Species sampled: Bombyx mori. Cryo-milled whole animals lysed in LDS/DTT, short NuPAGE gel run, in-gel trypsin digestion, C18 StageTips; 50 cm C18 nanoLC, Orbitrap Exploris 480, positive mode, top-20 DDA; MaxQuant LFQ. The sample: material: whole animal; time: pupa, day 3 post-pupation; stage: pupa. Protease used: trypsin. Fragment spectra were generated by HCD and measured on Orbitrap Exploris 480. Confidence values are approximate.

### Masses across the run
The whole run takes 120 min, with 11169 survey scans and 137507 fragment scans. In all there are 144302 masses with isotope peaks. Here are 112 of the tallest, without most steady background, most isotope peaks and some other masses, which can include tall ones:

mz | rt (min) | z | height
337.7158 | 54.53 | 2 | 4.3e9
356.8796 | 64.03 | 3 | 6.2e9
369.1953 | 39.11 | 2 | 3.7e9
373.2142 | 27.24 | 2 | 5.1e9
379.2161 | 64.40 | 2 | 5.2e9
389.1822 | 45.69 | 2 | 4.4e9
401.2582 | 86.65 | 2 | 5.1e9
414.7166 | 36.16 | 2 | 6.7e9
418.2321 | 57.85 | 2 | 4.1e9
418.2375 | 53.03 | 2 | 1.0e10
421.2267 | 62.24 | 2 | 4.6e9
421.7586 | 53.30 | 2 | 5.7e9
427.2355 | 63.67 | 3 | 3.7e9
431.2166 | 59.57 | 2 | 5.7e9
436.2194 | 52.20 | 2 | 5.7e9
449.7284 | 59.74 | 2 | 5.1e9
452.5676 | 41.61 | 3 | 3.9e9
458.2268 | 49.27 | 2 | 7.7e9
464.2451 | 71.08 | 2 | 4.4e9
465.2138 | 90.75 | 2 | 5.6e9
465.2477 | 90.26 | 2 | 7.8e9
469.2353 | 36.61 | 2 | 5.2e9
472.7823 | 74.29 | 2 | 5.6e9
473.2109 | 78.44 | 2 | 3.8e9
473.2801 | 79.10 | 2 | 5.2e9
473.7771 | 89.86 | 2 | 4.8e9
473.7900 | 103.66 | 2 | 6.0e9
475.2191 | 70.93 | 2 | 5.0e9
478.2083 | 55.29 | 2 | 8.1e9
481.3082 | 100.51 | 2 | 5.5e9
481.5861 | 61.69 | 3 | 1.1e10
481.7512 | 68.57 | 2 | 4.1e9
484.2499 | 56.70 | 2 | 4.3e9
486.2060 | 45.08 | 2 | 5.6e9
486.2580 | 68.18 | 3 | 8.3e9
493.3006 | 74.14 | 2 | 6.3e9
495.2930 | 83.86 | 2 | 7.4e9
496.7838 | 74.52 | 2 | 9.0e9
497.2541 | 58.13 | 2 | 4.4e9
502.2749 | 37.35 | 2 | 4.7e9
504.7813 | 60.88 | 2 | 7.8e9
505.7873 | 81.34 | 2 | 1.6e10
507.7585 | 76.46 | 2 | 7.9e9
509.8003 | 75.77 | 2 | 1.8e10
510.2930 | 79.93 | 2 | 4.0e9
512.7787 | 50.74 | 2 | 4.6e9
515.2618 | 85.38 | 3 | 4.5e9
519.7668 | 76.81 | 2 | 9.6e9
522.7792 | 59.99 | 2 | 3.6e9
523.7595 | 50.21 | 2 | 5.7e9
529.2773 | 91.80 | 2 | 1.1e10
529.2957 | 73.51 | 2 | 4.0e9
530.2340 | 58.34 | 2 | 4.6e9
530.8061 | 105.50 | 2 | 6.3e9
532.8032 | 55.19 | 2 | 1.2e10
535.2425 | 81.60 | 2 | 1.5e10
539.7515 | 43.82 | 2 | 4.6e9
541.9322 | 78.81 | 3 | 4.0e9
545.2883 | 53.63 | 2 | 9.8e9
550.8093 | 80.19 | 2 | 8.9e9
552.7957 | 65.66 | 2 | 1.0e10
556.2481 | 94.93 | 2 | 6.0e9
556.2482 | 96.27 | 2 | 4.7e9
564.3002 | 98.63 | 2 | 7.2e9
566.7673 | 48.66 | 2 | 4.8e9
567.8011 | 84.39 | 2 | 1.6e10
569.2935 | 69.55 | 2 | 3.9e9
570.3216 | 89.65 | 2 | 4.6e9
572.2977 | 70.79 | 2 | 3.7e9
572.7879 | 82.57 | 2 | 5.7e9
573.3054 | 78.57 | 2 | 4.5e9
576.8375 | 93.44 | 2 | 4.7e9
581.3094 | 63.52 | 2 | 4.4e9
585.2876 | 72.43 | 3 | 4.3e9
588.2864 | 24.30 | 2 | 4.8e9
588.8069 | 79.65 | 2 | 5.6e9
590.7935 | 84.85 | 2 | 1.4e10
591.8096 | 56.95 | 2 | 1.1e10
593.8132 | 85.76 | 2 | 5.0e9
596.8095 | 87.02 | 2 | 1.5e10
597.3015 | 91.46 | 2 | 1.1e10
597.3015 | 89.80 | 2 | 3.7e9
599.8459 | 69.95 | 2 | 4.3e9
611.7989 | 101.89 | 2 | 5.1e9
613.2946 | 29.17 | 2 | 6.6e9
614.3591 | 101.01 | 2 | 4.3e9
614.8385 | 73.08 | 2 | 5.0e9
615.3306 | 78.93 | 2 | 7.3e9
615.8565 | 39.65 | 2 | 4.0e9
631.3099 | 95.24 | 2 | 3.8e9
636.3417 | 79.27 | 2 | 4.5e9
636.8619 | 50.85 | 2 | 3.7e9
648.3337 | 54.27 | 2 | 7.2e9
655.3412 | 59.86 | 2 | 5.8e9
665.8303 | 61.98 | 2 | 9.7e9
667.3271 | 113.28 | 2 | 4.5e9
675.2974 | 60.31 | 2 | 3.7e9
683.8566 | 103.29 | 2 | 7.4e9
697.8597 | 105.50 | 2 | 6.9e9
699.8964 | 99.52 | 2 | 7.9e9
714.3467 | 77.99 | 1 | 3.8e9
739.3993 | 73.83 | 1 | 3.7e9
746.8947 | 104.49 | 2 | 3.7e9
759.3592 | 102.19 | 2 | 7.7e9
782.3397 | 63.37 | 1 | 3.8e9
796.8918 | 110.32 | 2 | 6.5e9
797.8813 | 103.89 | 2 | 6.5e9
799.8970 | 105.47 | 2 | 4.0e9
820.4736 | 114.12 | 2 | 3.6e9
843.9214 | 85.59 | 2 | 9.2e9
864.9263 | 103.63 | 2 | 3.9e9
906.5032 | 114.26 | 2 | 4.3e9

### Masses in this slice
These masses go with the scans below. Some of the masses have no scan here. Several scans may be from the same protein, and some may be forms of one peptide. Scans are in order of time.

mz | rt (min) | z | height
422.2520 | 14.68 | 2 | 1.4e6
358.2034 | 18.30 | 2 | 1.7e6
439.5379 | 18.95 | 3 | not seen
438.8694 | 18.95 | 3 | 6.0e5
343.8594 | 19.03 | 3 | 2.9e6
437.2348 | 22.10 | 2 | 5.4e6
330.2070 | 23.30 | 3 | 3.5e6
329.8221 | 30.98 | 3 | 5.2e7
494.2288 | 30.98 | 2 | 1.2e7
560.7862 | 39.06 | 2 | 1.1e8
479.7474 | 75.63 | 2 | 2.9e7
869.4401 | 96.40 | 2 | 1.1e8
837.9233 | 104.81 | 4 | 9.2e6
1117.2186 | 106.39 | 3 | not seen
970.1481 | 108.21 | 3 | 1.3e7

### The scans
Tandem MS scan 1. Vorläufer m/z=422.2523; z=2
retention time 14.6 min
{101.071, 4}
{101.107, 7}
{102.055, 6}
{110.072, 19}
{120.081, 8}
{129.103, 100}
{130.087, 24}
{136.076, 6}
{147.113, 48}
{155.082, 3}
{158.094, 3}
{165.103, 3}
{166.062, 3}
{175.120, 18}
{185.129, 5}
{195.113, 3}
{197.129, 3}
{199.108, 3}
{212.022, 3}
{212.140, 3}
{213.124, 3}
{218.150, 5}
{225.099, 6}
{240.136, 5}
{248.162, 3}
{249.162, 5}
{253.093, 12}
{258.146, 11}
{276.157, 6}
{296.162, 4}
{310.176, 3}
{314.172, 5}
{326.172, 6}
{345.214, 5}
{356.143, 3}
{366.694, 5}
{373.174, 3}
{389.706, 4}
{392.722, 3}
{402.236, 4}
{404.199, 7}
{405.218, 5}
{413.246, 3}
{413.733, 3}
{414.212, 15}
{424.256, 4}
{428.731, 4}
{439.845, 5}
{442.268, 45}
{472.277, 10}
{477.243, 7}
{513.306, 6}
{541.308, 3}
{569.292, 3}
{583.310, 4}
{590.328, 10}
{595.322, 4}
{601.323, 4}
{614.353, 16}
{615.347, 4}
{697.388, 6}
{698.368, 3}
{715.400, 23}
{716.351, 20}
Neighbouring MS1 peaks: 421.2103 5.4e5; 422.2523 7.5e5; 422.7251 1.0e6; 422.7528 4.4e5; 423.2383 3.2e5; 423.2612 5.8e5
Proposed sequence: KTTAPPTK
Certainty: firm, 99%
What each peak is:
{101.071, 4} "unknown"
{101.107, 7} "a1"
{102.055, 6} "unknown"
{110.072, 19} "unknown"
{120.081, 8} "unknown"
{129.103, 100} "y1-H2O"
{130.087, 24} "y1-NH3"
{136.076, 6} "unknown"
{147.113, 48} "y1"
{155.082, 3} "unknown"
{158.094, 3} "unknown"
{165.103, 3} "unknown"
{166.062, 3} "unknown"
{175.120, 18} "unknown"
{185.129, 5} "unknown"
{195.113, 3} "unknown"
{197.129, 3} "unknown"
{199.108, 3} "unknown"
{212.022, 3} "unknown"
{212.140, 3} "b2-H2O"
{213.124, 3} "b2-NH3"
{218.150, 5} "unknown"
{225.099, 6} "unknown"
{240.136, 5} "unknown"
{248.162, 3} "y2"
{249.162, 5} "unknown"
{253.093, 12} "unknown"
{258.146, 11} "unknown"
{276.157, 6} "unknown"
{296.162, 4} "internal PPT"
{310.176, 3} "unknown"
{314.172, 5} "b3-NH3"
{326.172, 6} "unknown"
{345.214, 5} "y3"
{356.143, 3} "unknown"
{366.694, 5} "unknown"
{373.174, 3} "unknown"
{389.706, 4} "unknown"
{392.722, 3} "unknown"
{402.236, 4} "b4"
{404.199, 7} "unknown"
{405.218, 5} "unknown"
{413.246, 3} "parent-H2O^2"
{413.733, 3} "unknown"
{414.212, 15} "unknown"
{424.256, 4} "y4-H2O"
{428.731, 4} "unknown"
{439.845, 5} "unknown"
{442.268, 45} "y4"
{472.277, 10} "unknown"
{477.243, 7} "unknown"
{513.306, 6} "y5"
{541.308, 3} "unknown"
{569.292, 3} "unknown"
{583.310, 4} "unknown"
{590.328, 10} "unknown"
{595.322, 4} "unknown"
{601.323, 4} "unknown"
{614.353, 16} "y6"
{615.347, 4} "unknown"
{697.388, 6} "b7"
{698.368, 3} "y7-NH3"
{715.400, 23} "y7"
{716.351, 20} "unknown"

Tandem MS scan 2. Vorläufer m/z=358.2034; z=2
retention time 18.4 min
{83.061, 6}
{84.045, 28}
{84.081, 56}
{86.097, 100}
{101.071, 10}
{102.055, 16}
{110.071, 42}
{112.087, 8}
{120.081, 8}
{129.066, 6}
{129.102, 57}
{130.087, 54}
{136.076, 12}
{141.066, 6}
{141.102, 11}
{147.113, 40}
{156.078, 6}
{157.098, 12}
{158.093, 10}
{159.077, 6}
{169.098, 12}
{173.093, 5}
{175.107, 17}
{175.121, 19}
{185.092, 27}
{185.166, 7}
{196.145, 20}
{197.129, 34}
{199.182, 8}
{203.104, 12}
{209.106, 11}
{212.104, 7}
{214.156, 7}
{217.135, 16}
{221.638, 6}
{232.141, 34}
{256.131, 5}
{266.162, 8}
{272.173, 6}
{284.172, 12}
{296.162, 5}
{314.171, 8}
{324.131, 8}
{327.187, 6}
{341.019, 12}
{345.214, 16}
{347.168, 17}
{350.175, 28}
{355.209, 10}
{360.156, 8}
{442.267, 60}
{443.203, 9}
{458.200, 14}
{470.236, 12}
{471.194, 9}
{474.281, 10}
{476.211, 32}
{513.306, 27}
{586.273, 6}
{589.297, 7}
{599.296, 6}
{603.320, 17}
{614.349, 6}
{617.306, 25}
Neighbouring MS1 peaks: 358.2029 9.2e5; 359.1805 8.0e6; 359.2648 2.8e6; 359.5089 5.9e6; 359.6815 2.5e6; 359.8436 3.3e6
Compared with scan 1, this peptide measures about 128.10 Da lighter. Shared peaks include scan 1's y1, y3, y4, y5 and y6.
Proposed sequence: TTAPPTK
Certainty: firm, 99%
What each peak is:
{83.061, 6} "unknown"
{84.045, 28} "unknown"
{84.081, 56} "immonium K-NH3"
{86.097, 100} "unknown"
{101.071, 10} "unknown"
{102.055, 16} "unknown"
{110.071, 42} "unknown"
{112.087, 8} "unknown"
{120.081, 8} "unknown"
{129.066, 6} "unknown"
{129.102, 57} "y1-H2O"
{130.087, 54} "y1-NH3"
{136.076, 12} "unknown"
{141.066, 6} "unknown"
{141.102, 11} "unknown"
{147.113, 40} "y1"
{156.078, 6} "unknown"
{157.098, 12} "unknown"
{158.093, 10} "unknown"
{159.077, 6} "unknown"
{169.098, 12} "unknown"
{173.093, 5} "unknown"
{175.107, 17} "a2"
{175.121, 19} "unknown"
{185.092, 27} "b2-H2O"
{185.166, 7} "unknown"
{196.145, 20} "unknown"
{197.129, 34} "unknown"
{199.182, 8} "unknown"
{203.104, 12} "b2"
{209.106, 11} "unknown"
{212.104, 7} "unknown"
{214.156, 7} "unknown"
{217.135, 16} "unknown"
{221.638, 6} "y4^2"
{232.141, 34} "unknown"
{256.131, 5} "b3-H2O"
{266.162, 8} "unknown"
{272.173, 6} "unknown"
{284.172, 12} "unknown"
{296.162, 5} "internal PPT"
{314.171, 8} "unknown"
{324.131, 8} "unknown"
{327.187, 6} "unknown"
{341.019, 12} "unknown"
{345.214, 16} "y3"
{347.168, 17} "unknown"
{350.175, 28} "unknown"
{355.209, 10} "unknown"
{360.156, 8} "unknown"
{442.267, 60} "y4"
{443.203, 9} "unknown"
{458.200, 14} "unknown"
{470.236, 12} "unknown"
{471.194, 9} "unknown"
{474.281, 10} "unknown"
{476.211, 32} "unknown"
{513.306, 27} "y5"
{586.273, 6} "unknown"
{589.297, 7} "unknown"
{599.296, 6} "unknown"
{603.320, 17} "unknown"
{614.349, 6} "y6"
{617.306, 25} "unknown"

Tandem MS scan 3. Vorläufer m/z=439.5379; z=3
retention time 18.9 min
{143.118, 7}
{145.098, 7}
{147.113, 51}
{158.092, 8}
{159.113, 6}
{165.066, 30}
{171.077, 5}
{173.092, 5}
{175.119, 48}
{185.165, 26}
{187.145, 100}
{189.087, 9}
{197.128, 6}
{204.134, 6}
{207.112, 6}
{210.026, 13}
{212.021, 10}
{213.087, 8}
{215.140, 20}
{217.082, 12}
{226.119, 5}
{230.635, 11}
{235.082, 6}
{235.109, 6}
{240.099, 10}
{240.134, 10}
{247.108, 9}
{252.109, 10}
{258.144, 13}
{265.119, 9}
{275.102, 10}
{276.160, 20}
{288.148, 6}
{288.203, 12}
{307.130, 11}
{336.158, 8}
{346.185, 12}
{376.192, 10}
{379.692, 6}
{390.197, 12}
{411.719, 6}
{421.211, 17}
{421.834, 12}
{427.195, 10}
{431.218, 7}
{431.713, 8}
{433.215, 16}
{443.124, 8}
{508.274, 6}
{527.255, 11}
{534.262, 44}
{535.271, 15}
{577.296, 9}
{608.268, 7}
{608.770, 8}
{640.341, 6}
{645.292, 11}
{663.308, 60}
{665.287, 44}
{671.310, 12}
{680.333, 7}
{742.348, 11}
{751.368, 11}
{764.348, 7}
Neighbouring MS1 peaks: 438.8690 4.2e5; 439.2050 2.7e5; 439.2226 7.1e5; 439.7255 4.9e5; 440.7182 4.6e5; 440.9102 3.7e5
Proposed sequence: VSEEQAHEETR selected as M+2
Certainty: firm, 98%
What each peak is:
{143.118, 7} "unknown"
{145.098, 7} "unknown"
{147.113, 51} "unknown"
{158.092, 8} "y1-NH3"
{159.113, 6} "a2"
{165.066, 30} "unknown"
{171.077, 5} "unknown"
{173.092, 5} "unknown"
{175.119, 48} "y1"
{185.165, 26} "unknown"
{187.145, 100} "unknown"
{189.087, 9} "unknown"
{197.128, 6} "unknown"
{204.134, 6} "unknown"
{207.112, 6} "unknown"
{210.026, 13} "unknown"
{212.021, 10} "unknown"
{213.087, 8} "unknown"
{215.140, 20} "unknown"
{217.082, 12} "unknown"
{226.119, 5} "unknown"
{230.635, 11} "unknown"
{235.082, 6} "unknown"
{235.109, 6} "unknown"
{240.099, 10} "unknown"
{240.134, 10} "unknown"
{247.108, 9} "unknown"
{252.109, 10} "unknown"
{258.144, 13} "unknown"
{265.119, 9} "unknown"
{275.102, 10} "unknown"
{276.160, 20} "unknown"
{288.148, 6} "unknown"
{288.203, 12} "unknown"
{307.130, 11} "unknown"
{336.158, 8} "y5^2"
{346.185, 12} "unknown"
{376.192, 10} "unknown"
{379.692, 6} "unknown"
{390.197, 12} "unknown"
{411.719, 6} "unknown"
{421.211, 17} "unknown"
{421.834, 12} "unknown"
{427.195, 10} "y7-NH3^2"
{431.218, 7} "unknown"
{431.713, 8} "unknown"
{433.215, 16} "unknown"
{443.124, 8} "unknown"
{508.274, 6} "unknown"
{527.255, 11} "unknown"
{534.262, 44} "y4"
{535.271, 15} "unknown"
{577.296, 9} "unknown"
{608.268, 7} "y10^2"
{608.770, 8} "y10^2+i"
{640.341, 6} "unknown"
{645.292, 11} "unknown"
{663.308, 60} "unknown"
{665.287, 44} "unknown"
{671.310, 12} "y5"
{680.333, 7} "unknown"
{742.348, 11} "y6"
{751.368, 11} "unknown"
{764.348, 7} "unknown"

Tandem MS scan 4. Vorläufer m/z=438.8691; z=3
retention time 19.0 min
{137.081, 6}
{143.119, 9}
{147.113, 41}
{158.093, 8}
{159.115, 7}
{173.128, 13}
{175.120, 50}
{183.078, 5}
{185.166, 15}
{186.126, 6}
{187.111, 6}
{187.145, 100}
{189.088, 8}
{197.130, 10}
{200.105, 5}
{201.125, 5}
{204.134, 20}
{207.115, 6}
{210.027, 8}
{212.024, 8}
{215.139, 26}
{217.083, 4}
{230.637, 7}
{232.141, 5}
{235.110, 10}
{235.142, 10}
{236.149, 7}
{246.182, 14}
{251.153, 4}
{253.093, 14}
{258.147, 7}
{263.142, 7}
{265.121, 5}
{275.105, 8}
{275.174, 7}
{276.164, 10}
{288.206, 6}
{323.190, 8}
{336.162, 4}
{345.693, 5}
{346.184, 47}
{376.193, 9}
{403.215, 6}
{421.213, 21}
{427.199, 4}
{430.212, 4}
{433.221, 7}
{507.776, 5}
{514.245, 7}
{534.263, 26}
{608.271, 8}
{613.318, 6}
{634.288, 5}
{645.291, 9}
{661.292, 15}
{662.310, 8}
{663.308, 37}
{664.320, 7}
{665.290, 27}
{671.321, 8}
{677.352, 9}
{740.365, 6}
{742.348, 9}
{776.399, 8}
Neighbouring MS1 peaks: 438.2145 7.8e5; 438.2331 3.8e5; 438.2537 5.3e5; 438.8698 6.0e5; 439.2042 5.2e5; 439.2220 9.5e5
Proposed sequence: VSEEQAHEETR
Certainty: good, 90%
What each peak is:
{137.081, 6} "unknown"
{143.119, 9} "unknown"
{147.113, 41} "unknown"
{158.093, 8} "y1-NH3"
{159.115, 7} "a2"
{173.128, 13} "unknown"
{175.120, 50} "y1"
{183.078, 5} "unknown"
{185.166, 15} "unknown"
{186.126, 6} "unknown"
{187.111, 6} "b2"
{187.145, 100} "unknown"
{189.088, 8} "unknown"
{197.130, 10} "unknown"
{200.105, 5} "unknown"
{201.125, 5} "unknown"
{204.134, 20} "unknown"
{207.115, 6} "unknown"
{210.027, 8} "unknown"
{212.024, 8} "unknown"
{215.139, 26} "unknown"
{217.083, 4} "unknown"
{230.637, 7} "unknown"
{232.141, 5} "unknown"
{235.110, 10} "unknown"
{235.142, 10} "unknown"
{236.149, 7} "unknown"
{246.182, 14} "unknown"
{251.153, 4} "unknown"
{253.093, 14} "unknown"
{258.147, 7} "unknown"
{263.142, 7} "unknown"
{265.121, 5} "unknown"
{275.105, 8} "unknown"
{275.174, 7} "unknown"
{276.164, 10} "y2"
{288.206, 6} "unknown"
{323.190, 8} "unknown"
{336.162, 4} "y5^2"
{345.693, 5} "unknown"
{346.184, 47} "unknown"
{376.193, 9} "unknown"
{403.215, 6} "unknown"
{421.213, 21} "unknown"
{427.199, 4} "y7-NH3^2"
{430.212, 4} "unknown"
{433.221, 7} "unknown"
{507.776, 5} "unknown"
{514.245, 7} "unknown"
{534.263, 26} "y4"
{608.271, 8} "y10^2"
{613.318, 6} "unknown"
{634.288, 5} "unknown"
{645.291, 9} "unknown"
{661.292, 15} "unknown"
{662.310, 8} "unknown"
{663.308, 37} "unknown"
{664.320, 7} "unknown"
{665.290, 27} "unknown"
{671.321, 8} "y5"
{677.352, 9} "unknown"
{740.365, 6} "unknown"
{742.348, 9} "y6"
{776.399, 8} "unknown"

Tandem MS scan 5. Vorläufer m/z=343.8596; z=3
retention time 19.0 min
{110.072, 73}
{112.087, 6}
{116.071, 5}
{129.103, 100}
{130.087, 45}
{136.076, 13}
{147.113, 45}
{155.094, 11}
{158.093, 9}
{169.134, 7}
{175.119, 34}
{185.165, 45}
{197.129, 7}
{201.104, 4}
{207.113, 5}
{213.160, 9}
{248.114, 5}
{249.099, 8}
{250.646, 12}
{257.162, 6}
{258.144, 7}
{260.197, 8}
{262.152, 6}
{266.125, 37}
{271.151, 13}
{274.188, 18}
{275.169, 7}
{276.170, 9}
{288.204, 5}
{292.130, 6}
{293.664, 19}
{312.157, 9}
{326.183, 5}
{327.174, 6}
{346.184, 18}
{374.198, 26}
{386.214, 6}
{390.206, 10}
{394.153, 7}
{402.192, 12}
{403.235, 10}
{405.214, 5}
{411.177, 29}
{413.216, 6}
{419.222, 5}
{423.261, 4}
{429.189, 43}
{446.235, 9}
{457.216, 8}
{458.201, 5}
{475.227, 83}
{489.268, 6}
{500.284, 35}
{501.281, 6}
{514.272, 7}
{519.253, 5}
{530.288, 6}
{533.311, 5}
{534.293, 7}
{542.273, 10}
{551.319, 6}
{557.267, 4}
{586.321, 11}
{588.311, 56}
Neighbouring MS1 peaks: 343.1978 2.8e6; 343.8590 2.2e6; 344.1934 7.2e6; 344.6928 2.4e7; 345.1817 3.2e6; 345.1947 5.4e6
Proposed sequence: RNMKPEVR
Certainty: firm, 99%
What each peak is:
{110.072, 73} "unknown"
{112.087, 6} "immonium R-NH3"
{116.071, 5} "unknown"
{129.103, 100} "unknown"
{130.087, 45} "unknown"
{136.076, 13} "unknown"
{147.113, 45} "unknown"
{155.094, 11} "unknown"
{158.093, 9} "y1-NH3"
{169.134, 7} "unknown"
{175.119, 34} "y1"
{185.165, 45} "unknown"
{197.129, 7} "unknown"
{201.104, 4} "unknown"
{207.113, 5} "unknown"
{213.160, 9} "unknown"
{248.114, 5} "unknown"
{249.099, 8} "unknown"
{250.646, 12} "y4^2"
{257.162, 6} "y2-NH3"
{258.144, 7} "unknown"
{260.197, 8} "unknown"
{262.152, 6} "unknown"
{266.125, 37} "unknown"
{271.151, 13} "b2"
{274.188, 18} "y2"
{275.169, 7} "unknown"
{276.170, 9} "unknown"
{288.204, 5} "unknown"
{292.130, 6} "unknown"
{293.664, 19} "unknown"
{312.157, 9} "unknown"
{326.183, 5} "unknown"
{327.174, 6} "unknown"
{346.184, 18} "unknown"
{374.198, 26} "a3"
{386.214, 6} "unknown"
{390.206, 10} "unknown"
{394.153, 7} "unknown"
{402.192, 12} "b3"
{403.235, 10} "y3"
{405.214, 5} "unknown"
{411.177, 29} "unknown"
{413.216, 6} "unknown"
{419.222, 5} "b7-H2O^2"
{423.261, 4} "unknown"
{429.189, 43} "unknown"
{446.235, 9} "unknown"
{457.216, 8} "unknown"
{458.201, 5} "unknown"
{475.227, 83} "unknown"
{489.268, 6} "unknown"
{500.284, 35} "y4"
{501.281, 6} "unknown"
{514.272, 7} "unknown"
{519.253, 5} "unknown"
{530.288, 6} "b4"
{533.311, 5} "unknown"
{534.293, 7} "unknown"
{542.273, 10} "unknown"
{551.319, 6} "unknown"
{557.267, 4} "unknown"
{586.321, 11} "unknown"
{588.311, 56} "unknown"

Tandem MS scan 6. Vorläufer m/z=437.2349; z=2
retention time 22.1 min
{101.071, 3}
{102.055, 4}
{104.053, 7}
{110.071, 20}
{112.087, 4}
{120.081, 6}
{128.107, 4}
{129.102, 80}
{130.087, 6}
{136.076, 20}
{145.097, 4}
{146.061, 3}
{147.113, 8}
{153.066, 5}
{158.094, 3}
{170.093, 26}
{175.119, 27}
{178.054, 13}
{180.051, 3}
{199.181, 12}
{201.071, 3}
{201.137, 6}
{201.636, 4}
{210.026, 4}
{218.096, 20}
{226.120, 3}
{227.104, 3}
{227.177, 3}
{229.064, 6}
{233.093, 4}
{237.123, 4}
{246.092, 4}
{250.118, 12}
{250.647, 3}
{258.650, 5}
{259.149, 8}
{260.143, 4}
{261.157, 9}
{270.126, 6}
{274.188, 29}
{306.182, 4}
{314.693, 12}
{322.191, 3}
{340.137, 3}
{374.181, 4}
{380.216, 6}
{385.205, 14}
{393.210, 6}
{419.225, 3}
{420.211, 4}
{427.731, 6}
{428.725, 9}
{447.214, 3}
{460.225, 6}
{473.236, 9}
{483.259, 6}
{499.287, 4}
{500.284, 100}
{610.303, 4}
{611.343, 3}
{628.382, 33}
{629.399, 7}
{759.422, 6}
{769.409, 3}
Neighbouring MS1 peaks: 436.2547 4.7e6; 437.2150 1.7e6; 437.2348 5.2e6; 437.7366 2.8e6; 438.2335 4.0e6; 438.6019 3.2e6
Compared with scan 5, the neutral mass is about 156.10 Da lighter. Shared peaks include scan 5's y1, y2, y4 and y4^2. Moved by the same mass: that scan's b3 to 246.09 (b2 here).
Proposed sequence: NMKPEVR
Certainty: firm, 99%
What each peak is:
{101.071, 3} "unknown"
{102.055, 4} "immonium E"
{104.053, 7} "immonium M"
{110.071, 20} "unknown"
{112.087, 4} "immonium R-NH3"
{120.081, 6} "unknown"
{128.107, 4} "unknown"
{129.102, 80} "unknown"
{130.087, 6} "unknown"
{136.076, 20} "unknown"
{145.097, 4} "unknown"
{146.061, 3} "unknown"
{147.113, 8} "unknown"
{153.066, 5} "unknown"
{158.094, 3} "y1-NH3"
{170.093, 26} "unknown"
{175.119, 27} "y1"
{178.054, 13} "unknown"
{180.051, 3} "unknown"
{199.181, 12} "unknown"
{201.071, 3} "unknown"
{201.137, 6} "unknown"
{201.636, 4} "unknown"
{210.026, 4} "unknown"
{218.096, 20} "a2"
{226.120, 3} "unknown"
{227.104, 3} "internal PE"
{227.177, 3} "unknown"
{229.064, 6} "b2-NH3"
{233.093, 4} "unknown"
{237.123, 4} "unknown"
{246.092, 4} "b2"
{250.118, 12} "unknown"
{250.647, 3} "y4^2"
{258.650, 5} "unknown"
{259.149, 8} "unknown"
{260.143, 4} "internal MK"
{261.157, 9} "unknown"
{270.126, 6} "unknown"
{274.188, 29} "y2"
{306.182, 4} "y5-NH3^2"
{314.693, 12} "y5^2"
{322.191, 3} "unknown"
{340.137, 3} "unknown"
{374.181, 4} "unknown"
{380.216, 6} "y6^2"
{385.205, 14} "unknown"
{393.210, 6} "unknown"
{419.225, 3} "unknown"
{420.211, 4} "unknown"
{427.731, 6} "unknown"
{428.725, 9} "parent-NH3^2"
{447.214, 3} "unknown"
{460.225, 6} "unknown"
{473.236, 9} "unknown"
{483.259, 6} "y4-NH3"
{499.287, 4} "unknown"
{500.284, 100} "y4"
{610.303, 4} "unknown"
{611.343, 3} "unknown"
{628.382, 33} "y5"
{629.399, 7} "unknown"
{759.422, 6} "y6"
{769.409, 3} "unknown"

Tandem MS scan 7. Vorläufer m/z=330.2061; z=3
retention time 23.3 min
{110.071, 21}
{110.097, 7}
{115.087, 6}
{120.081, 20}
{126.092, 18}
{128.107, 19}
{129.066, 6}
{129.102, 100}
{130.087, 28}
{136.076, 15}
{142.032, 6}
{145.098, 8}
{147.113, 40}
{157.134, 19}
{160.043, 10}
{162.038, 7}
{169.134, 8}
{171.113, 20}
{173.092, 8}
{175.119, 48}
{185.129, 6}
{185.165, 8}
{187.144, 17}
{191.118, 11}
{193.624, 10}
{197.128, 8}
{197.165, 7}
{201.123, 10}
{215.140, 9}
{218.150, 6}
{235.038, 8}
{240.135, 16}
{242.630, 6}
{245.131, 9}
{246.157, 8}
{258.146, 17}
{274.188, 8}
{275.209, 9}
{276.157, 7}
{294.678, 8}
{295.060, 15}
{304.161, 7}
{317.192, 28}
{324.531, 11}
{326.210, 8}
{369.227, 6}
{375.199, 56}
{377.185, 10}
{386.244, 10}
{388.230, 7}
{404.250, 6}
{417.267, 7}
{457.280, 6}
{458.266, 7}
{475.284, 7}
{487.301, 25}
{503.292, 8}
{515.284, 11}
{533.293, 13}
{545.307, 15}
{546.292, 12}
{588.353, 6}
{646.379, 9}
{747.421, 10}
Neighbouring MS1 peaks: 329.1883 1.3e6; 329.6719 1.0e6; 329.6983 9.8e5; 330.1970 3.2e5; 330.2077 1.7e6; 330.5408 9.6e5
Proposed sequence: KLTLEEKK
Certainty: firm, 99%
What each peak is:
{110.071, 21} "unknown"
{110.097, 7} "unknown"
{115.087, 6} "unknown"
{120.081, 20} "unknown"
{126.092, 18} "unknown"
{128.107, 19} "unknown"
{129.066, 6} "unknown"
{129.102, 100} "y1-H2O"
{130.087, 28} "y1-NH3"
{136.076, 15} "unknown"
{142.032, 6} "unknown"
{145.098, 8} "unknown"
{147.113, 40} "y1"
{157.134, 19} "unknown"
{160.043, 10} "unknown"
{162.038, 7} "unknown"
{169.134, 8} "unknown"
{171.113, 20} "unknown"
{173.092, 8} "unknown"
{175.119, 48} "unknown"
{185.129, 6} "unknown"
{185.165, 8} "unknown"
{187.144, 17} "unknown"
{191.118, 11} "unknown"
{193.624, 10} "y3-H2O^2"
{197.128, 8} "unknown"
{197.165, 7} "unknown"
{201.123, 10} "unknown"
{215.140, 9} "unknown"
{218.150, 6} "unknown"
{235.038, 8} "unknown"
{240.135, 16} "unknown"
{242.630, 6} "unknown"
{245.131, 9} "unknown"
{246.157, 8} "unknown"
{258.146, 17} "y4-H2O^2"
{274.188, 8} "unknown"
{275.209, 9} "y2"
{276.157, 7} "unknown"
{294.678, 8} "unknown"
{295.060, 15} "unknown"
{304.161, 7} "unknown"
{317.192, 28} "unknown"
{324.531, 11} "parent-NH3^3"
{326.210, 8} "b3-NH3"
{369.227, 6} "unknown"
{375.199, 56} "unknown"
{377.185, 10} "unknown"
{386.244, 10} "y3-H2O"
{388.230, 7} "unknown"
{404.250, 6} "y3"
{417.267, 7} "unknown"
{457.280, 6} "unknown"
{458.266, 7} "unknown"
{475.284, 7} "unknown"
{487.301, 25} "unknown"
{503.292, 8} "unknown"
{515.284, 11} "y4-H2O"
{533.293, 13} "y4"
{545.307, 15} "unknown"
{546.292, 12} "unknown"
{588.353, 6} "unknown"
{646.379, 9} "y5"
{747.421, 10} "y6"

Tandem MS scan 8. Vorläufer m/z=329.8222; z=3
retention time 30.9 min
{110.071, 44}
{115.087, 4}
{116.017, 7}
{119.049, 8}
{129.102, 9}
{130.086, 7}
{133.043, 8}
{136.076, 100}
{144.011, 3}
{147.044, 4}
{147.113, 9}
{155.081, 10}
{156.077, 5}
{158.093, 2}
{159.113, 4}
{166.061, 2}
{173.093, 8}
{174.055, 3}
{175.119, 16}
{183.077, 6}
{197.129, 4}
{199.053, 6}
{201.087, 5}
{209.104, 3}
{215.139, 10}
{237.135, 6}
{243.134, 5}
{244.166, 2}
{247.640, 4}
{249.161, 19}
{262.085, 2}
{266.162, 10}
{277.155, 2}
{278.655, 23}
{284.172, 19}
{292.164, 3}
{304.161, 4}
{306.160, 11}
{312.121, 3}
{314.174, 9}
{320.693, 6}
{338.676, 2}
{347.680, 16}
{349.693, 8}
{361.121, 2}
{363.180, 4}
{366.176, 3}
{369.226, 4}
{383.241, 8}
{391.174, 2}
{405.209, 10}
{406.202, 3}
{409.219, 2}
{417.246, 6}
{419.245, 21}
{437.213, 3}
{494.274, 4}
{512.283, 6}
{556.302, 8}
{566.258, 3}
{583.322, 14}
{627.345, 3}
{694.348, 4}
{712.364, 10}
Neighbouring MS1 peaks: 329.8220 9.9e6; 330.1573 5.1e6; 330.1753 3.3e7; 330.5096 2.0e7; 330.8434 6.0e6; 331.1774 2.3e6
Proposed sequence: C[Carbamidomethyl]EAAHLMR
Certainty: firm, 99%
What each peak is:
{110.071, 44} "immonium H"
{115.087, 4} "unknown"
{116.017, 7} "unknown"
{119.049, 8} "unknown"
{129.102, 9} "unknown"
{130.086, 7} "unknown"
{133.043, 8} "a1"
{136.076, 100} "unknown"
{144.011, 3} "unknown"
{147.044, 4} "unknown"
{147.113, 9} "unknown"
{155.081, 10} "unknown"
{156.077, 5} "unknown"
{158.093, 2} "y1-NH3"
{159.113, 4} "unknown"
{166.061, 2} "unknown"
{173.093, 8} "unknown"
{174.055, 3} "unknown"
{175.119, 16} "y1"
{183.077, 6} "unknown"
{197.129, 4} "unknown"
{199.053, 6} "unknown"
{201.087, 5} "unknown"
{209.104, 3} "unknown"
{215.139, 10} "unknown"
{237.135, 6} "unknown"
{243.134, 5} "unknown"
{244.166, 2} "unknown"
{247.640, 4} "unknown"
{249.161, 19} "unknown"
{262.085, 2} "a2"
{266.162, 10} "unknown"
{277.155, 2} "unknown"
{278.655, 23} "y4^2"
{284.172, 19} "unknown"
{292.164, 3} "unknown"
{304.161, 4} "unknown"
{306.160, 11} "y2"
{312.121, 3} "unknown"
{314.174, 9} "y5^2"
{320.693, 6} "unknown"
{338.676, 2} "unknown"
{347.680, 16} "unknown"
{349.693, 8} "y6^2"
{361.121, 2} "b3"
{363.180, 4} "unknown"
{366.176, 3} "unknown"
{369.226, 4} "unknown"
{383.241, 8} "unknown"
{391.174, 2} "unknown"
{405.209, 10} "y7-H2O^2"
{406.202, 3} "unknown"
{409.219, 2} "unknown"
{417.246, 6} "unknown"
{419.245, 21} "y3"
{437.213, 3} "unknown"
{494.274, 4} "unknown"
{512.283, 6} "unknown"
{556.302, 8} "y4"
{566.258, 3} "unknown"
{583.322, 14} "unknown"
{627.345, 3} "y5"
{694.348, 4} "unknown"
{712.364, 10} "unknown"

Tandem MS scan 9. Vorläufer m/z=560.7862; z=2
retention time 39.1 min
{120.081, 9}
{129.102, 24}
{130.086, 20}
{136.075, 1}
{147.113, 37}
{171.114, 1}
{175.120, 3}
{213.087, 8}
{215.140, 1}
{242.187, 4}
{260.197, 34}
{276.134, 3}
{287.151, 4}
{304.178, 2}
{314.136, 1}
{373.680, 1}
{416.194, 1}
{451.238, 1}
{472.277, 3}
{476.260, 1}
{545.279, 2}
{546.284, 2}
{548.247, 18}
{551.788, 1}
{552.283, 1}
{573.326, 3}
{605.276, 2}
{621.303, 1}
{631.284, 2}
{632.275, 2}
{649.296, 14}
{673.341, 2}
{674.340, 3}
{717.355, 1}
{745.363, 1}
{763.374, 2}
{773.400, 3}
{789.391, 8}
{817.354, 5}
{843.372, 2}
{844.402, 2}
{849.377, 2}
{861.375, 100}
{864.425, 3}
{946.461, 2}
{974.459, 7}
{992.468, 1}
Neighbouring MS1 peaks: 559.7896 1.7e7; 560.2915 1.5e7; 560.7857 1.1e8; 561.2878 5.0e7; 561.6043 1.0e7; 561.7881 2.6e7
Proposed sequence: FREDTPDIK
Certainty: firm, 99%
What each peak is:
{120.081, 9} "immonium F"
{129.102, 24} "y1-H2O"
{130.086, 20} "y1-NH3"
{136.075, 1} "unknown"
{147.113, 37} "y1"
{171.114, 1} "unknown"
{175.120, 3} "unknown"
{213.087, 8} "internal PD"
{215.140, 1} "unknown"
{242.187, 4} "y2-H2O"
{260.197, 34} "y2"
{276.134, 3} "unknown"
{287.151, 4} "b2-NH3"
{304.178, 2} "b2"
{314.136, 1} "internal DTP"
{373.680, 1} "b6^2"
{416.194, 1} "b3-NH3"
{451.238, 1} "unknown"
{472.277, 3} "y4"
{476.260, 1} "unknown"
{545.279, 2} "unknown"
{546.284, 2} "unknown"
{548.247, 18} "b4"
{551.788, 1} "unknown"
{552.283, 1} "unknown"
{573.326, 3} "y5"
{605.276, 2} "unknown"
{621.303, 1} "a5"
{631.284, 2} "b5-H2O"
{632.275, 2} "b5-NH3"
{649.296, 14} "b5"
{673.341, 2} "unknown"
{674.340, 3} "unknown"
{717.355, 1} "unknown"
{745.363, 1} "unknown"
{763.374, 2} "unknown"
{773.400, 3} "unknown"
{789.391, 8} "unknown"
{817.354, 5} "unknown"
{843.372, 2} "b7-H2O"
{844.402, 2} "unknown"
{849.377, 2} "unknown"
{861.375, 100} "b7"
{864.425, 3} "unknown"
{946.461, 2} "a8"
{974.459, 7} "b8"
{992.468, 1} "unknown"

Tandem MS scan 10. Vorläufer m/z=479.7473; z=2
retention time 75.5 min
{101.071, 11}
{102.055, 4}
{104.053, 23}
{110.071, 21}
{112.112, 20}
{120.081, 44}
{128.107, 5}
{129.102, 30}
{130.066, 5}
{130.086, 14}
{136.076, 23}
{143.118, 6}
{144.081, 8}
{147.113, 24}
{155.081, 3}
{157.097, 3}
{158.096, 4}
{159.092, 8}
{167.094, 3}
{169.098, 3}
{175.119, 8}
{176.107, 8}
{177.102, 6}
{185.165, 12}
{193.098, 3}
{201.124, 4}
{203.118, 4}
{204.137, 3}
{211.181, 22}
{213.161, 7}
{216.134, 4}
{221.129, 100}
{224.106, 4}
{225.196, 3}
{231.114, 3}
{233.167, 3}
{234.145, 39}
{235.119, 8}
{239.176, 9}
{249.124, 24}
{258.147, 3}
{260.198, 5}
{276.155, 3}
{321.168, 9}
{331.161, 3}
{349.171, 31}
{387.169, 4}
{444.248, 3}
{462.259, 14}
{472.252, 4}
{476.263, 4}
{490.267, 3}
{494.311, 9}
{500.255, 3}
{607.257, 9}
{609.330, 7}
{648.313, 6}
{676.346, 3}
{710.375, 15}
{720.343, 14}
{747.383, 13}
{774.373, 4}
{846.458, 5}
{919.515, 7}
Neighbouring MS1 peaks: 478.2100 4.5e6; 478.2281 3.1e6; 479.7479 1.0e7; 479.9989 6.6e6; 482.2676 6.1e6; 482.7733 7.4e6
Proposed sequence: TFTFLN[Deamidated]SK
Certainty: firm, 99%
What each peak is:
{101.071, 11} "unknown"
{102.055, 4} "unknown"
{104.053, 23} "unknown"
{110.071, 21} "unknown"
{112.112, 20} "unknown"
{120.081, 44} "immonium F"
{128.107, 5} "unknown"
{129.102, 30} "y1-H2O"
{130.066, 5} "unknown"
{130.086, 14} "y1-NH3"
{136.076, 23} "unknown"
{143.118, 6} "unknown"
{144.081, 8} "unknown"
{147.113, 24} "y1"
{155.081, 3} "unknown"
{157.097, 3} "unknown"
{158.096, 4} "unknown"
{159.092, 8} "unknown"
{167.094, 3} "unknown"
{169.098, 3} "unknown"
{175.119, 8} "unknown"
{176.107, 8} "unknown"
{177.102, 6} "unknown"
{185.165, 12} "unknown"
{193.098, 3} "unknown"
{201.124, 4} "unknown"
{203.118, 4} "unknown"
{204.137, 3} "unknown"
{211.181, 22} "unknown"
{213.161, 7} "unknown"
{216.134, 4} "y2-H2O"
{221.129, 100} "a2"
{224.106, 4} "unknown"
{225.196, 3} "unknown"
{231.114, 3} "b2-H2O"
{233.167, 3} "unknown"
{234.145, 39} "y2"
{235.119, 8} "unknown"
{239.176, 9} "unknown"
{249.124, 24} "b2"
{258.147, 3} "unknown"
{260.198, 5} "unknown"
{276.155, 3} "unknown"
{321.168, 9} "unknown"
{331.161, 3} "y3-H2O"
{349.171, 31} "y3"
{387.169, 4} "unknown"
{444.248, 3} "y4-H2O"
{462.259, 14} "y4"
{472.252, 4} "unknown"
{476.263, 4} "unknown"
{490.267, 3} "unknown"
{494.311, 9} "unknown"
{500.255, 3} "unknown"
{607.257, 9} "unknown"
{609.330, 7} "y5"
{648.313, 6} "unknown"
{676.346, 3} "unknown"
{710.375, 15} "y6"
{720.343, 14} "unknown"
{747.383, 13} "unknown"
{774.373, 4} "unknown"
{846.458, 5} "unknown"
{919.515, 7} "unknown"

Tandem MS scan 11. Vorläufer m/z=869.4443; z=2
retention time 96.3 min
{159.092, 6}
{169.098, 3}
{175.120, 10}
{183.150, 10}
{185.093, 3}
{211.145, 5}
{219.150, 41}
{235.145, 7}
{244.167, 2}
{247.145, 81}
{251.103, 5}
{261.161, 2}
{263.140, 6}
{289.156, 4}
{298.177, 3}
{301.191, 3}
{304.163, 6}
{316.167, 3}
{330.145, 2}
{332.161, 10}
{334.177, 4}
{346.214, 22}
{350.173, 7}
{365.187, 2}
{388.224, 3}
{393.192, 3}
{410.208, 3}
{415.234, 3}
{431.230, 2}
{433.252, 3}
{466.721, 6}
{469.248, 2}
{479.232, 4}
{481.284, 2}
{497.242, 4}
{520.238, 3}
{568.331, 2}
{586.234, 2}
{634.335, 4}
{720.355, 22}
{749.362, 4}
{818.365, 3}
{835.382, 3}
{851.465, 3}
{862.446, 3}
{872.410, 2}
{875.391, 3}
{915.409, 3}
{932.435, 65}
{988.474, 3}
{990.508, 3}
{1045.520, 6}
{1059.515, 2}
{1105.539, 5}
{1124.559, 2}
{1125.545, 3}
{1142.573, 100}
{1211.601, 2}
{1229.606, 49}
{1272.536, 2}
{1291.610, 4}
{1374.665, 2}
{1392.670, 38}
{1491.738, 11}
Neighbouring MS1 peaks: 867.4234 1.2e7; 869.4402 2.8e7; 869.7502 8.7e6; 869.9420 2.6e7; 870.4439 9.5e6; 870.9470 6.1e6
Proposed sequence: VFVYSPIPDSLSEER
Certainty: good, 90%
What each peak is:
{159.092, 6} "unknown"
{169.098, 3} "unknown"
{175.120, 10} "y1"
{183.150, 10} "internal PI-CO"
{185.093, 3} "internal SP"
{211.145, 5} "internal PI"
{219.150, 41} "a2"
{235.145, 7} "internal VY-CO"
{244.167, 2} "unknown"
{247.145, 81} "b2"
{251.103, 5} "internal YS"
{261.161, 2} "unknown"
{263.140, 6} "internal VY"
{289.156, 4} "unknown"
{298.177, 3} "internal SPI"
{301.191, 3} "unknown"
{304.163, 6} "y2"
{316.167, 3} "unknown"
{330.145, 2} "unknown"
{332.161, 10} "internal VYS-H2O"
{334.177, 4} "unknown"
{346.214, 22} "b3"
{350.173, 7} "internal VYS"
{365.187, 2} "unknown"
{388.224, 3} "unknown"
{393.192, 3} "unknown"
{410.208, 3} "internal FVY"
{415.234, 3} "unknown"
{431.230, 2} "unknown"
{433.252, 3} "unknown"
{466.721, 6} "y8^2"
{469.248, 2} "unknown"
{479.232, 4} "unknown"
{481.284, 2} "unknown"
{497.242, 4} "internal FVYS"
{520.238, 3} "y4"
{568.331, 2} "unknown"
{586.234, 2} "unknown"
{634.335, 4} "unknown"
{720.355, 22} "y6"
{749.362, 4} "unknown"
{818.365, 3} "unknown"
{835.382, 3} "y7"
{851.465, 3} "unknown"
{862.446, 3} "unknown"
{872.410, 2} "unknown"
{875.391, 3} "unknown"
{915.409, 3} "y8-NH3"
{932.435, 65} "y8"
{988.474, 3} "unknown"
{990.508, 3} "unknown"
{1045.520, 6} "y9"
{1059.515, 2} "unknown"
{1105.539, 5} "unknown"
{1124.559, 2} "y10-H2O"
{1125.545, 3} "y10-NH3"
{1142.573, 100} "y10"
{1211.601, 2} "y11-H2O"
{1229.606, 49} "y11"
{1272.536, 2} "unknown"
{1291.610, 4} "unknown"
{1374.665, 2} "y12-H2O"
{1392.670, 38} "y12"
{1491.738, 11} "y13"
Looks chimeric with: YTEHSTVGLAQQWDQLDQLSMR (3+, m/z 869.42): 393.19 is y3 | 634.34 is y5 | 749.36 is y6 | 818.37 is b7 | 862.45 is y7 | 875.39 is b8 | 988.47 is b9 | 990.51 is y8 | 1059.52 is b10 | 1105.54 is y9 | 1291.61 is y10

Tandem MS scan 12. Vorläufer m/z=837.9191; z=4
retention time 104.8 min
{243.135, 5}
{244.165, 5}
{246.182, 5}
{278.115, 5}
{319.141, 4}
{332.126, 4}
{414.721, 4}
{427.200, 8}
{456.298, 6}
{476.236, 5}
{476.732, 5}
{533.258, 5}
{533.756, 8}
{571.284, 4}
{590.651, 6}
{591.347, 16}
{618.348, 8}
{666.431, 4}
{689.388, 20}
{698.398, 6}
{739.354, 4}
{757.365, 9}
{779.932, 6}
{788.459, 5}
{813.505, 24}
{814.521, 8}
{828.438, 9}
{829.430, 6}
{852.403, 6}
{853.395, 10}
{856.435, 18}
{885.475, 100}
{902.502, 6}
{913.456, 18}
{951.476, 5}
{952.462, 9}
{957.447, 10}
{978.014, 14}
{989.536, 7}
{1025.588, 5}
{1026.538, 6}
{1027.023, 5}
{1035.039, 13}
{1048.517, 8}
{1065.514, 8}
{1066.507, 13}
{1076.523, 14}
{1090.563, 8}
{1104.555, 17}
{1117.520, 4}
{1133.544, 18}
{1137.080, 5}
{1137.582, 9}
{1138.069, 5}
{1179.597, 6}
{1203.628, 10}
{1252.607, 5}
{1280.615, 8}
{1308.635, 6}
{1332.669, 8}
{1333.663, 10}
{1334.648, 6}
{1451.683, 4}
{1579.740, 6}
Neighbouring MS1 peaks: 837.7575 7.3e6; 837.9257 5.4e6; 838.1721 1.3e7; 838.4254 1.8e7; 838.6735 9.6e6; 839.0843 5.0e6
Proposed sequence: IGDREWVGYGFNGQPNYVDRPDFPLPAIR
Certainty: firm, 99%
What each peak is:
{243.135, 5} "unknown"
{244.165, 5} "unknown"
{246.182, 5} "unknown"
{278.115, 5} "internal NY"
{319.141, 4} "internal GFN"
{332.126, 4} "unknown"
{414.721, 4} "unknown"
{427.200, 8} "unknown"
{456.298, 6} "y4"
{476.236, 5} "unknown"
{476.732, 5} "unknown"
{533.258, 5} "unknown"
{533.756, 8} "unknown"
{571.284, 4} "b5"
{590.651, 6} "y15^3"
{591.347, 16} "y10^2"
{618.348, 8} "unknown"
{666.431, 4} "y6"
{689.388, 20} "y12-H2O^2"
{698.398, 6} "y12^2"
{739.354, 4} "b6-H2O"
{757.365, 9} "b6"
{779.932, 6} "y13^2"
{788.459, 5} "unknown"
{813.505, 24} "y7"
{814.521, 8} "unknown"
{828.438, 9} "y14-NH3^2"
{829.430, 6} "unknown"
{852.403, 6} "unknown"
{853.395, 10} "unknown"
{856.435, 18} "b7"
{885.475, 100} "y15^2"
{902.502, 6} "unknown"
{913.456, 18} "b8"
{951.476, 5} "unknown"
{952.462, 9} "unknown"
{957.447, 10} "unknown"
{978.014, 14} "y17^2"
{989.536, 7} "unknown"
{1025.588, 5} "y9"
{1026.538, 6} "y18-NH3^2"
{1027.023, 5} "unknown"
{1035.039, 13} "y18^2"
{1048.517, 8} "unknown"
{1065.514, 8} "unknown"
{1066.507, 13} "unknown"
{1076.523, 14} "b9"
{1090.563, 8} "unknown"
{1104.555, 17} "unknown"
{1117.520, 4} "unknown"
{1133.544, 18} "b10"
{1137.080, 5} "y20^2"
{1137.582, 9} "y20^2+i"
{1138.069, 5} "unknown"
{1179.597, 6} "unknown"
{1203.628, 10} "unknown"
{1252.607, 5} "unknown"
{1280.615, 8} "b11"
{1308.635, 6} "unknown"
{1332.669, 8} "unknown"
{1333.663, 10} "unknown"
{1334.648, 6} "unknown"
{1451.683, 4} "b13"
{1579.740, 6} "b14"

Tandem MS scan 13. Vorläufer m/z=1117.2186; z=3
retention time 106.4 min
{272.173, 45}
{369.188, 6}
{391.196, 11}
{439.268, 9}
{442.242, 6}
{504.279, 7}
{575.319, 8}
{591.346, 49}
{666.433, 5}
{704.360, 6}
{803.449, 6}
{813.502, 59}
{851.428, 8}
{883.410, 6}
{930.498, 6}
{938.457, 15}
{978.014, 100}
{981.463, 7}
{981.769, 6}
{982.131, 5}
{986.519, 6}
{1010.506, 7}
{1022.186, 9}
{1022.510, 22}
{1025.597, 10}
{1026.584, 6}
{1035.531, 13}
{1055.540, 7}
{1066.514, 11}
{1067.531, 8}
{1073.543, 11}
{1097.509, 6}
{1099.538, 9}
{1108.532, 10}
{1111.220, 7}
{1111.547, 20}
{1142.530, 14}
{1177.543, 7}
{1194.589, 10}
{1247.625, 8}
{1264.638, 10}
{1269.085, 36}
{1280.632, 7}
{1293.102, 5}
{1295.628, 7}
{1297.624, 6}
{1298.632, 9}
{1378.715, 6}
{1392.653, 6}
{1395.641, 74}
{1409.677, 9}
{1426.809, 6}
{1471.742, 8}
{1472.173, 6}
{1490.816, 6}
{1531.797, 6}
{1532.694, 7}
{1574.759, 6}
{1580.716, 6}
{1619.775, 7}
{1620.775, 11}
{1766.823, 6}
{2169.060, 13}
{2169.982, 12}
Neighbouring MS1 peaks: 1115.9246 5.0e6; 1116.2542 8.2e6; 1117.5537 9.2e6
Relative to scan 12, the neutral mass is about 0.99 Da heavier. Shared peaks include that scan's y6, y7, y10^2 and y17^2. Moved by the same mass, divided by the ion's charge: scan 12's b14 to 1580.72, y18^2 to 1035.53.
Proposed sequence: IGDREWVGYGFN[Deamidated]GQPNYVDRPDFPLPAIR
Certainty: good, 90%
What each peak is:
{272.173, 45} "unknown"
{369.188, 6} "internal DRP"
{391.196, 11} "unknown"
{439.268, 9} "y4-NH3"
{442.242, 6} "b4"
{504.279, 7} "unknown"
{575.319, 8} "unknown"
{591.346, 49} "y10^2"
{666.433, 5} "y6"
{704.360, 6} "unknown"
{803.449, 6} "unknown"
{813.502, 59} "y7"
{851.428, 8} "unknown"
{883.410, 6} "unknown"
{930.498, 6} "unknown"
{938.457, 15} "unknown"
{978.014, 100} "y17^2"
{981.463, 7} "unknown"
{981.769, 6} "unknown"
{982.131, 5} "unknown"
{986.519, 6} "unknown"
{1010.506, 7} "unknown"
{1022.186, 9} "unknown"
{1022.510, 22} "unknown"
{1025.597, 10} "unknown"
{1026.584, 6} "unknown"
{1035.531, 13} "y18^2"
{1055.540, 7} "unknown"
{1066.514, 11} "unknown"
{1067.531, 8} "unknown"
{1073.543, 11} "unknown"
{1097.509, 6} "unknown"
{1099.538, 9} "unknown"
{1108.532, 10} "unknown"
{1111.220, 7} "parent-H2O^3"
{1111.547, 20} "parent-NH3^3"
{1142.530, 14} "unknown"
{1177.543, 7} "unknown"
{1194.589, 10} "unknown"
{1247.625, 8} "y22^2"
{1264.638, 10} "unknown"
{1269.085, 36} "b22^2"
{1280.632, 7} "unknown"
{1293.102, 5} "unknown"
{1295.628, 7} "unknown"
{1297.624, 6} "unknown"
{1298.632, 9} "unknown"
{1378.715, 6} "unknown"
{1392.653, 6} "unknown"
{1395.641, 74} "b12"
{1409.677, 9} "unknown"
{1426.809, 6} "unknown"
{1471.742, 8} "unknown"
{1472.173, 6} "unknown"
{1490.816, 6} "unknown"
{1531.797, 6} "unknown"
{1532.694, 7} "unknown"
{1574.759, 6} "unknown"
{1580.716, 6} "b14"
{1619.775, 7} "unknown"
{1620.775, 11} "unknown"
{1766.823, 6} "unknown"
{2169.060, 13} "unknown"
{2169.982, 12} "unknown"

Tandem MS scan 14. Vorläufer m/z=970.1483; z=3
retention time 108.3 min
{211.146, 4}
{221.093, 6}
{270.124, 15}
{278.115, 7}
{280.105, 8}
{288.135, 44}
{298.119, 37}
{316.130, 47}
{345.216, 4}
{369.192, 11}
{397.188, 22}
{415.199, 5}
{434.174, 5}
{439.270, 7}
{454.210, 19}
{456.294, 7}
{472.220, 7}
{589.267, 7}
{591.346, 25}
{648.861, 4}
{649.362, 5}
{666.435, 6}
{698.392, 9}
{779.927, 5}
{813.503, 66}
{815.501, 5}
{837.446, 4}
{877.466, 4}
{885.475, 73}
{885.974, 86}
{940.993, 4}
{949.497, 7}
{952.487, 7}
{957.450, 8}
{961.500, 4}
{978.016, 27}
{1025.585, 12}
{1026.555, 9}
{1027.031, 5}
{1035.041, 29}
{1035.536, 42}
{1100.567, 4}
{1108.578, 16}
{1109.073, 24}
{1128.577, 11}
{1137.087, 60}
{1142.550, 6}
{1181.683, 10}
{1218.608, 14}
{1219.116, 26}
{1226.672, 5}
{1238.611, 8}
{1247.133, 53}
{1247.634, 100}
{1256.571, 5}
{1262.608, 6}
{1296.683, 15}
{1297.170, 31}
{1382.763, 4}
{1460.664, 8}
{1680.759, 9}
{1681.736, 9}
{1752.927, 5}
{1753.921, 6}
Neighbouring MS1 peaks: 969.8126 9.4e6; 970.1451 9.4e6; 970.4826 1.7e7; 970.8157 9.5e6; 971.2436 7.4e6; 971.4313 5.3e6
Proposed sequence: EWVGYGFNGQPNYVDRPDFPLPAIR selected as M+1
Certainty: firm, 99%
What each peak is:
{211.146, 4} "internal PL"
{221.093, 6} "internal GY"
{270.124, 15} "unknown"
{278.115, 7} "internal NY"
{280.105, 8} "unknown"
{288.135, 44} "a2"
{298.119, 37} "b2-H2O"
{316.130, 47} "b2"
{345.216, 4} "unknown"
{369.192, 11} "internal DRP"
{397.188, 22} "b3-H2O"
{415.199, 5} "b3"
{434.174, 5} "unknown"
{439.270, 7} "y4-NH3"
{454.210, 19} "b4-H2O"
{456.294, 7} "y4"
{472.220, 7} "b4"
{589.267, 7} "internal PNYVD"
{591.346, 25} "y10^2"
{648.861, 4} "y11^2"
{649.362, 5} "y11^2+i"
{666.435, 6} "y6"
{698.392, 9} "y12^2"
{779.927, 5} "y13^2"
{813.503, 66} "y7"
{815.501, 5} "unknown"
{837.446, 4} "unknown"
{877.466, 4} "unknown"
{885.475, 73} "y15^2"
{885.974, 86} "y15^2+i"
{940.993, 4} "y16-NH3^2"
{949.497, 7} "y16^2"
{952.487, 7} "unknown"
{957.450, 8} "unknown"
{961.500, 4} "unknown"
{978.016, 27} "y17^2"
{1025.585, 12} "y9"
{1026.555, 9} "unknown"
{1027.031, 5} "unknown"
{1035.041, 29} "y18^2"
{1035.536, 42} "y18^2+i"
{1100.567, 4} "unknown"
{1108.578, 16} "y19^2"
{1109.073, 24} "y19^2+i"
{1128.577, 11} "y20-NH3^2"
{1137.087, 60} "y20^2"
{1142.550, 6} "unknown"
{1181.683, 10} "y10"
{1218.608, 14} "y21^2"
{1219.116, 26} "y21^2+i"
{1226.672, 5} "unknown"
{1238.611, 8} "y22-NH3^2"
{1247.133, 53} "y22^2"
{1247.634, 100} "y22^2+i"
{1256.571, 5} "unknown"
{1262.608, 6} "unknown"
{1296.683, 15} "unknown"
{1297.170, 31} "unknown"
{1382.763, 4} "unknown"
{1460.664, 8} "unknown"
{1680.759, 9} "unknown"
{1681.736, 9} "unknown"
{1752.927, 5} "y15-NH3"
{1753.921, 6} "y15-NH3+i"

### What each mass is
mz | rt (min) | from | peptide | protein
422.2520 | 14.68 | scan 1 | KTTAPPTK | RpL24
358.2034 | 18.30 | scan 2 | TTAPPTK | RpL24
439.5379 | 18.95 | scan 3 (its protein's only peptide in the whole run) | VSEEQAHEETR selected as M+2 | Copper transport protein (A0A8R2HNP8) (rests on one peptide)
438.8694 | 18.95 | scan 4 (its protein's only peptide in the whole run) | VSEEQAHEETR | Copper transport protein (A0A8R2HNP8) (rests on one peptide)
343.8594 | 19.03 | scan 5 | RNMKPEVR | RpL24
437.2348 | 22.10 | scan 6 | NMKPEVR | RpL24
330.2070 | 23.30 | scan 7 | KLTLEEKK | Cytochrome c oxidase subunit 4 (Q1HQ98)
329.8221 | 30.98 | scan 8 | C[Carbamidomethyl]EAAHLMR | RpL24
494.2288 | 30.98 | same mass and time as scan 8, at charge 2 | C[Carbamidomethyl]EAAHLMR | RpL24
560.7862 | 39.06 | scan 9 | FREDTPDIK | Cytochrome c oxidase subunit 4 (Q1HQ98)
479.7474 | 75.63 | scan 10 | TFTFLN[Deamidated]SK | RpL24
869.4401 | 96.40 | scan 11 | VFVYSPIPDSLSEER | Cytochrome c oxidase subunit 4 (Q1HQ98)
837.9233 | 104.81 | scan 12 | IGDREWVGYGFNGQPNYVDRPDFPLPAIR | Cytochrome c oxidase subunit 4 (Q1HQ98)
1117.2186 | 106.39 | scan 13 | IGDREWVGYGFN[Deamidated]GQPNYVDRPDFPLPAIR | Cytochrome c oxidase subunit 4 (Q1HQ98)
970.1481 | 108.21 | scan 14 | EWVGYGFNGQPNYVDRPDFPLPAIR selected as M+1 | Cytochrome c oxidase subunit 4 (Q1HQ98)

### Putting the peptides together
- Scans 1, 2, 5, 6, 8 and 10: 6 peptides of Large ribosomal subunit protein eL24 (RpL24, Q5UAR4). These scans cover residues 28-43, 94-101 and 124-131 of its 155 residues.
- Scans 7, 9, 11, 12, 13 and 14: 5 peptides of Cytochrome c oxidase subunit 4 (780848, Q1HQ98). These scans cover residues 33-70, 82-89 and 133-147 of its 178 residues.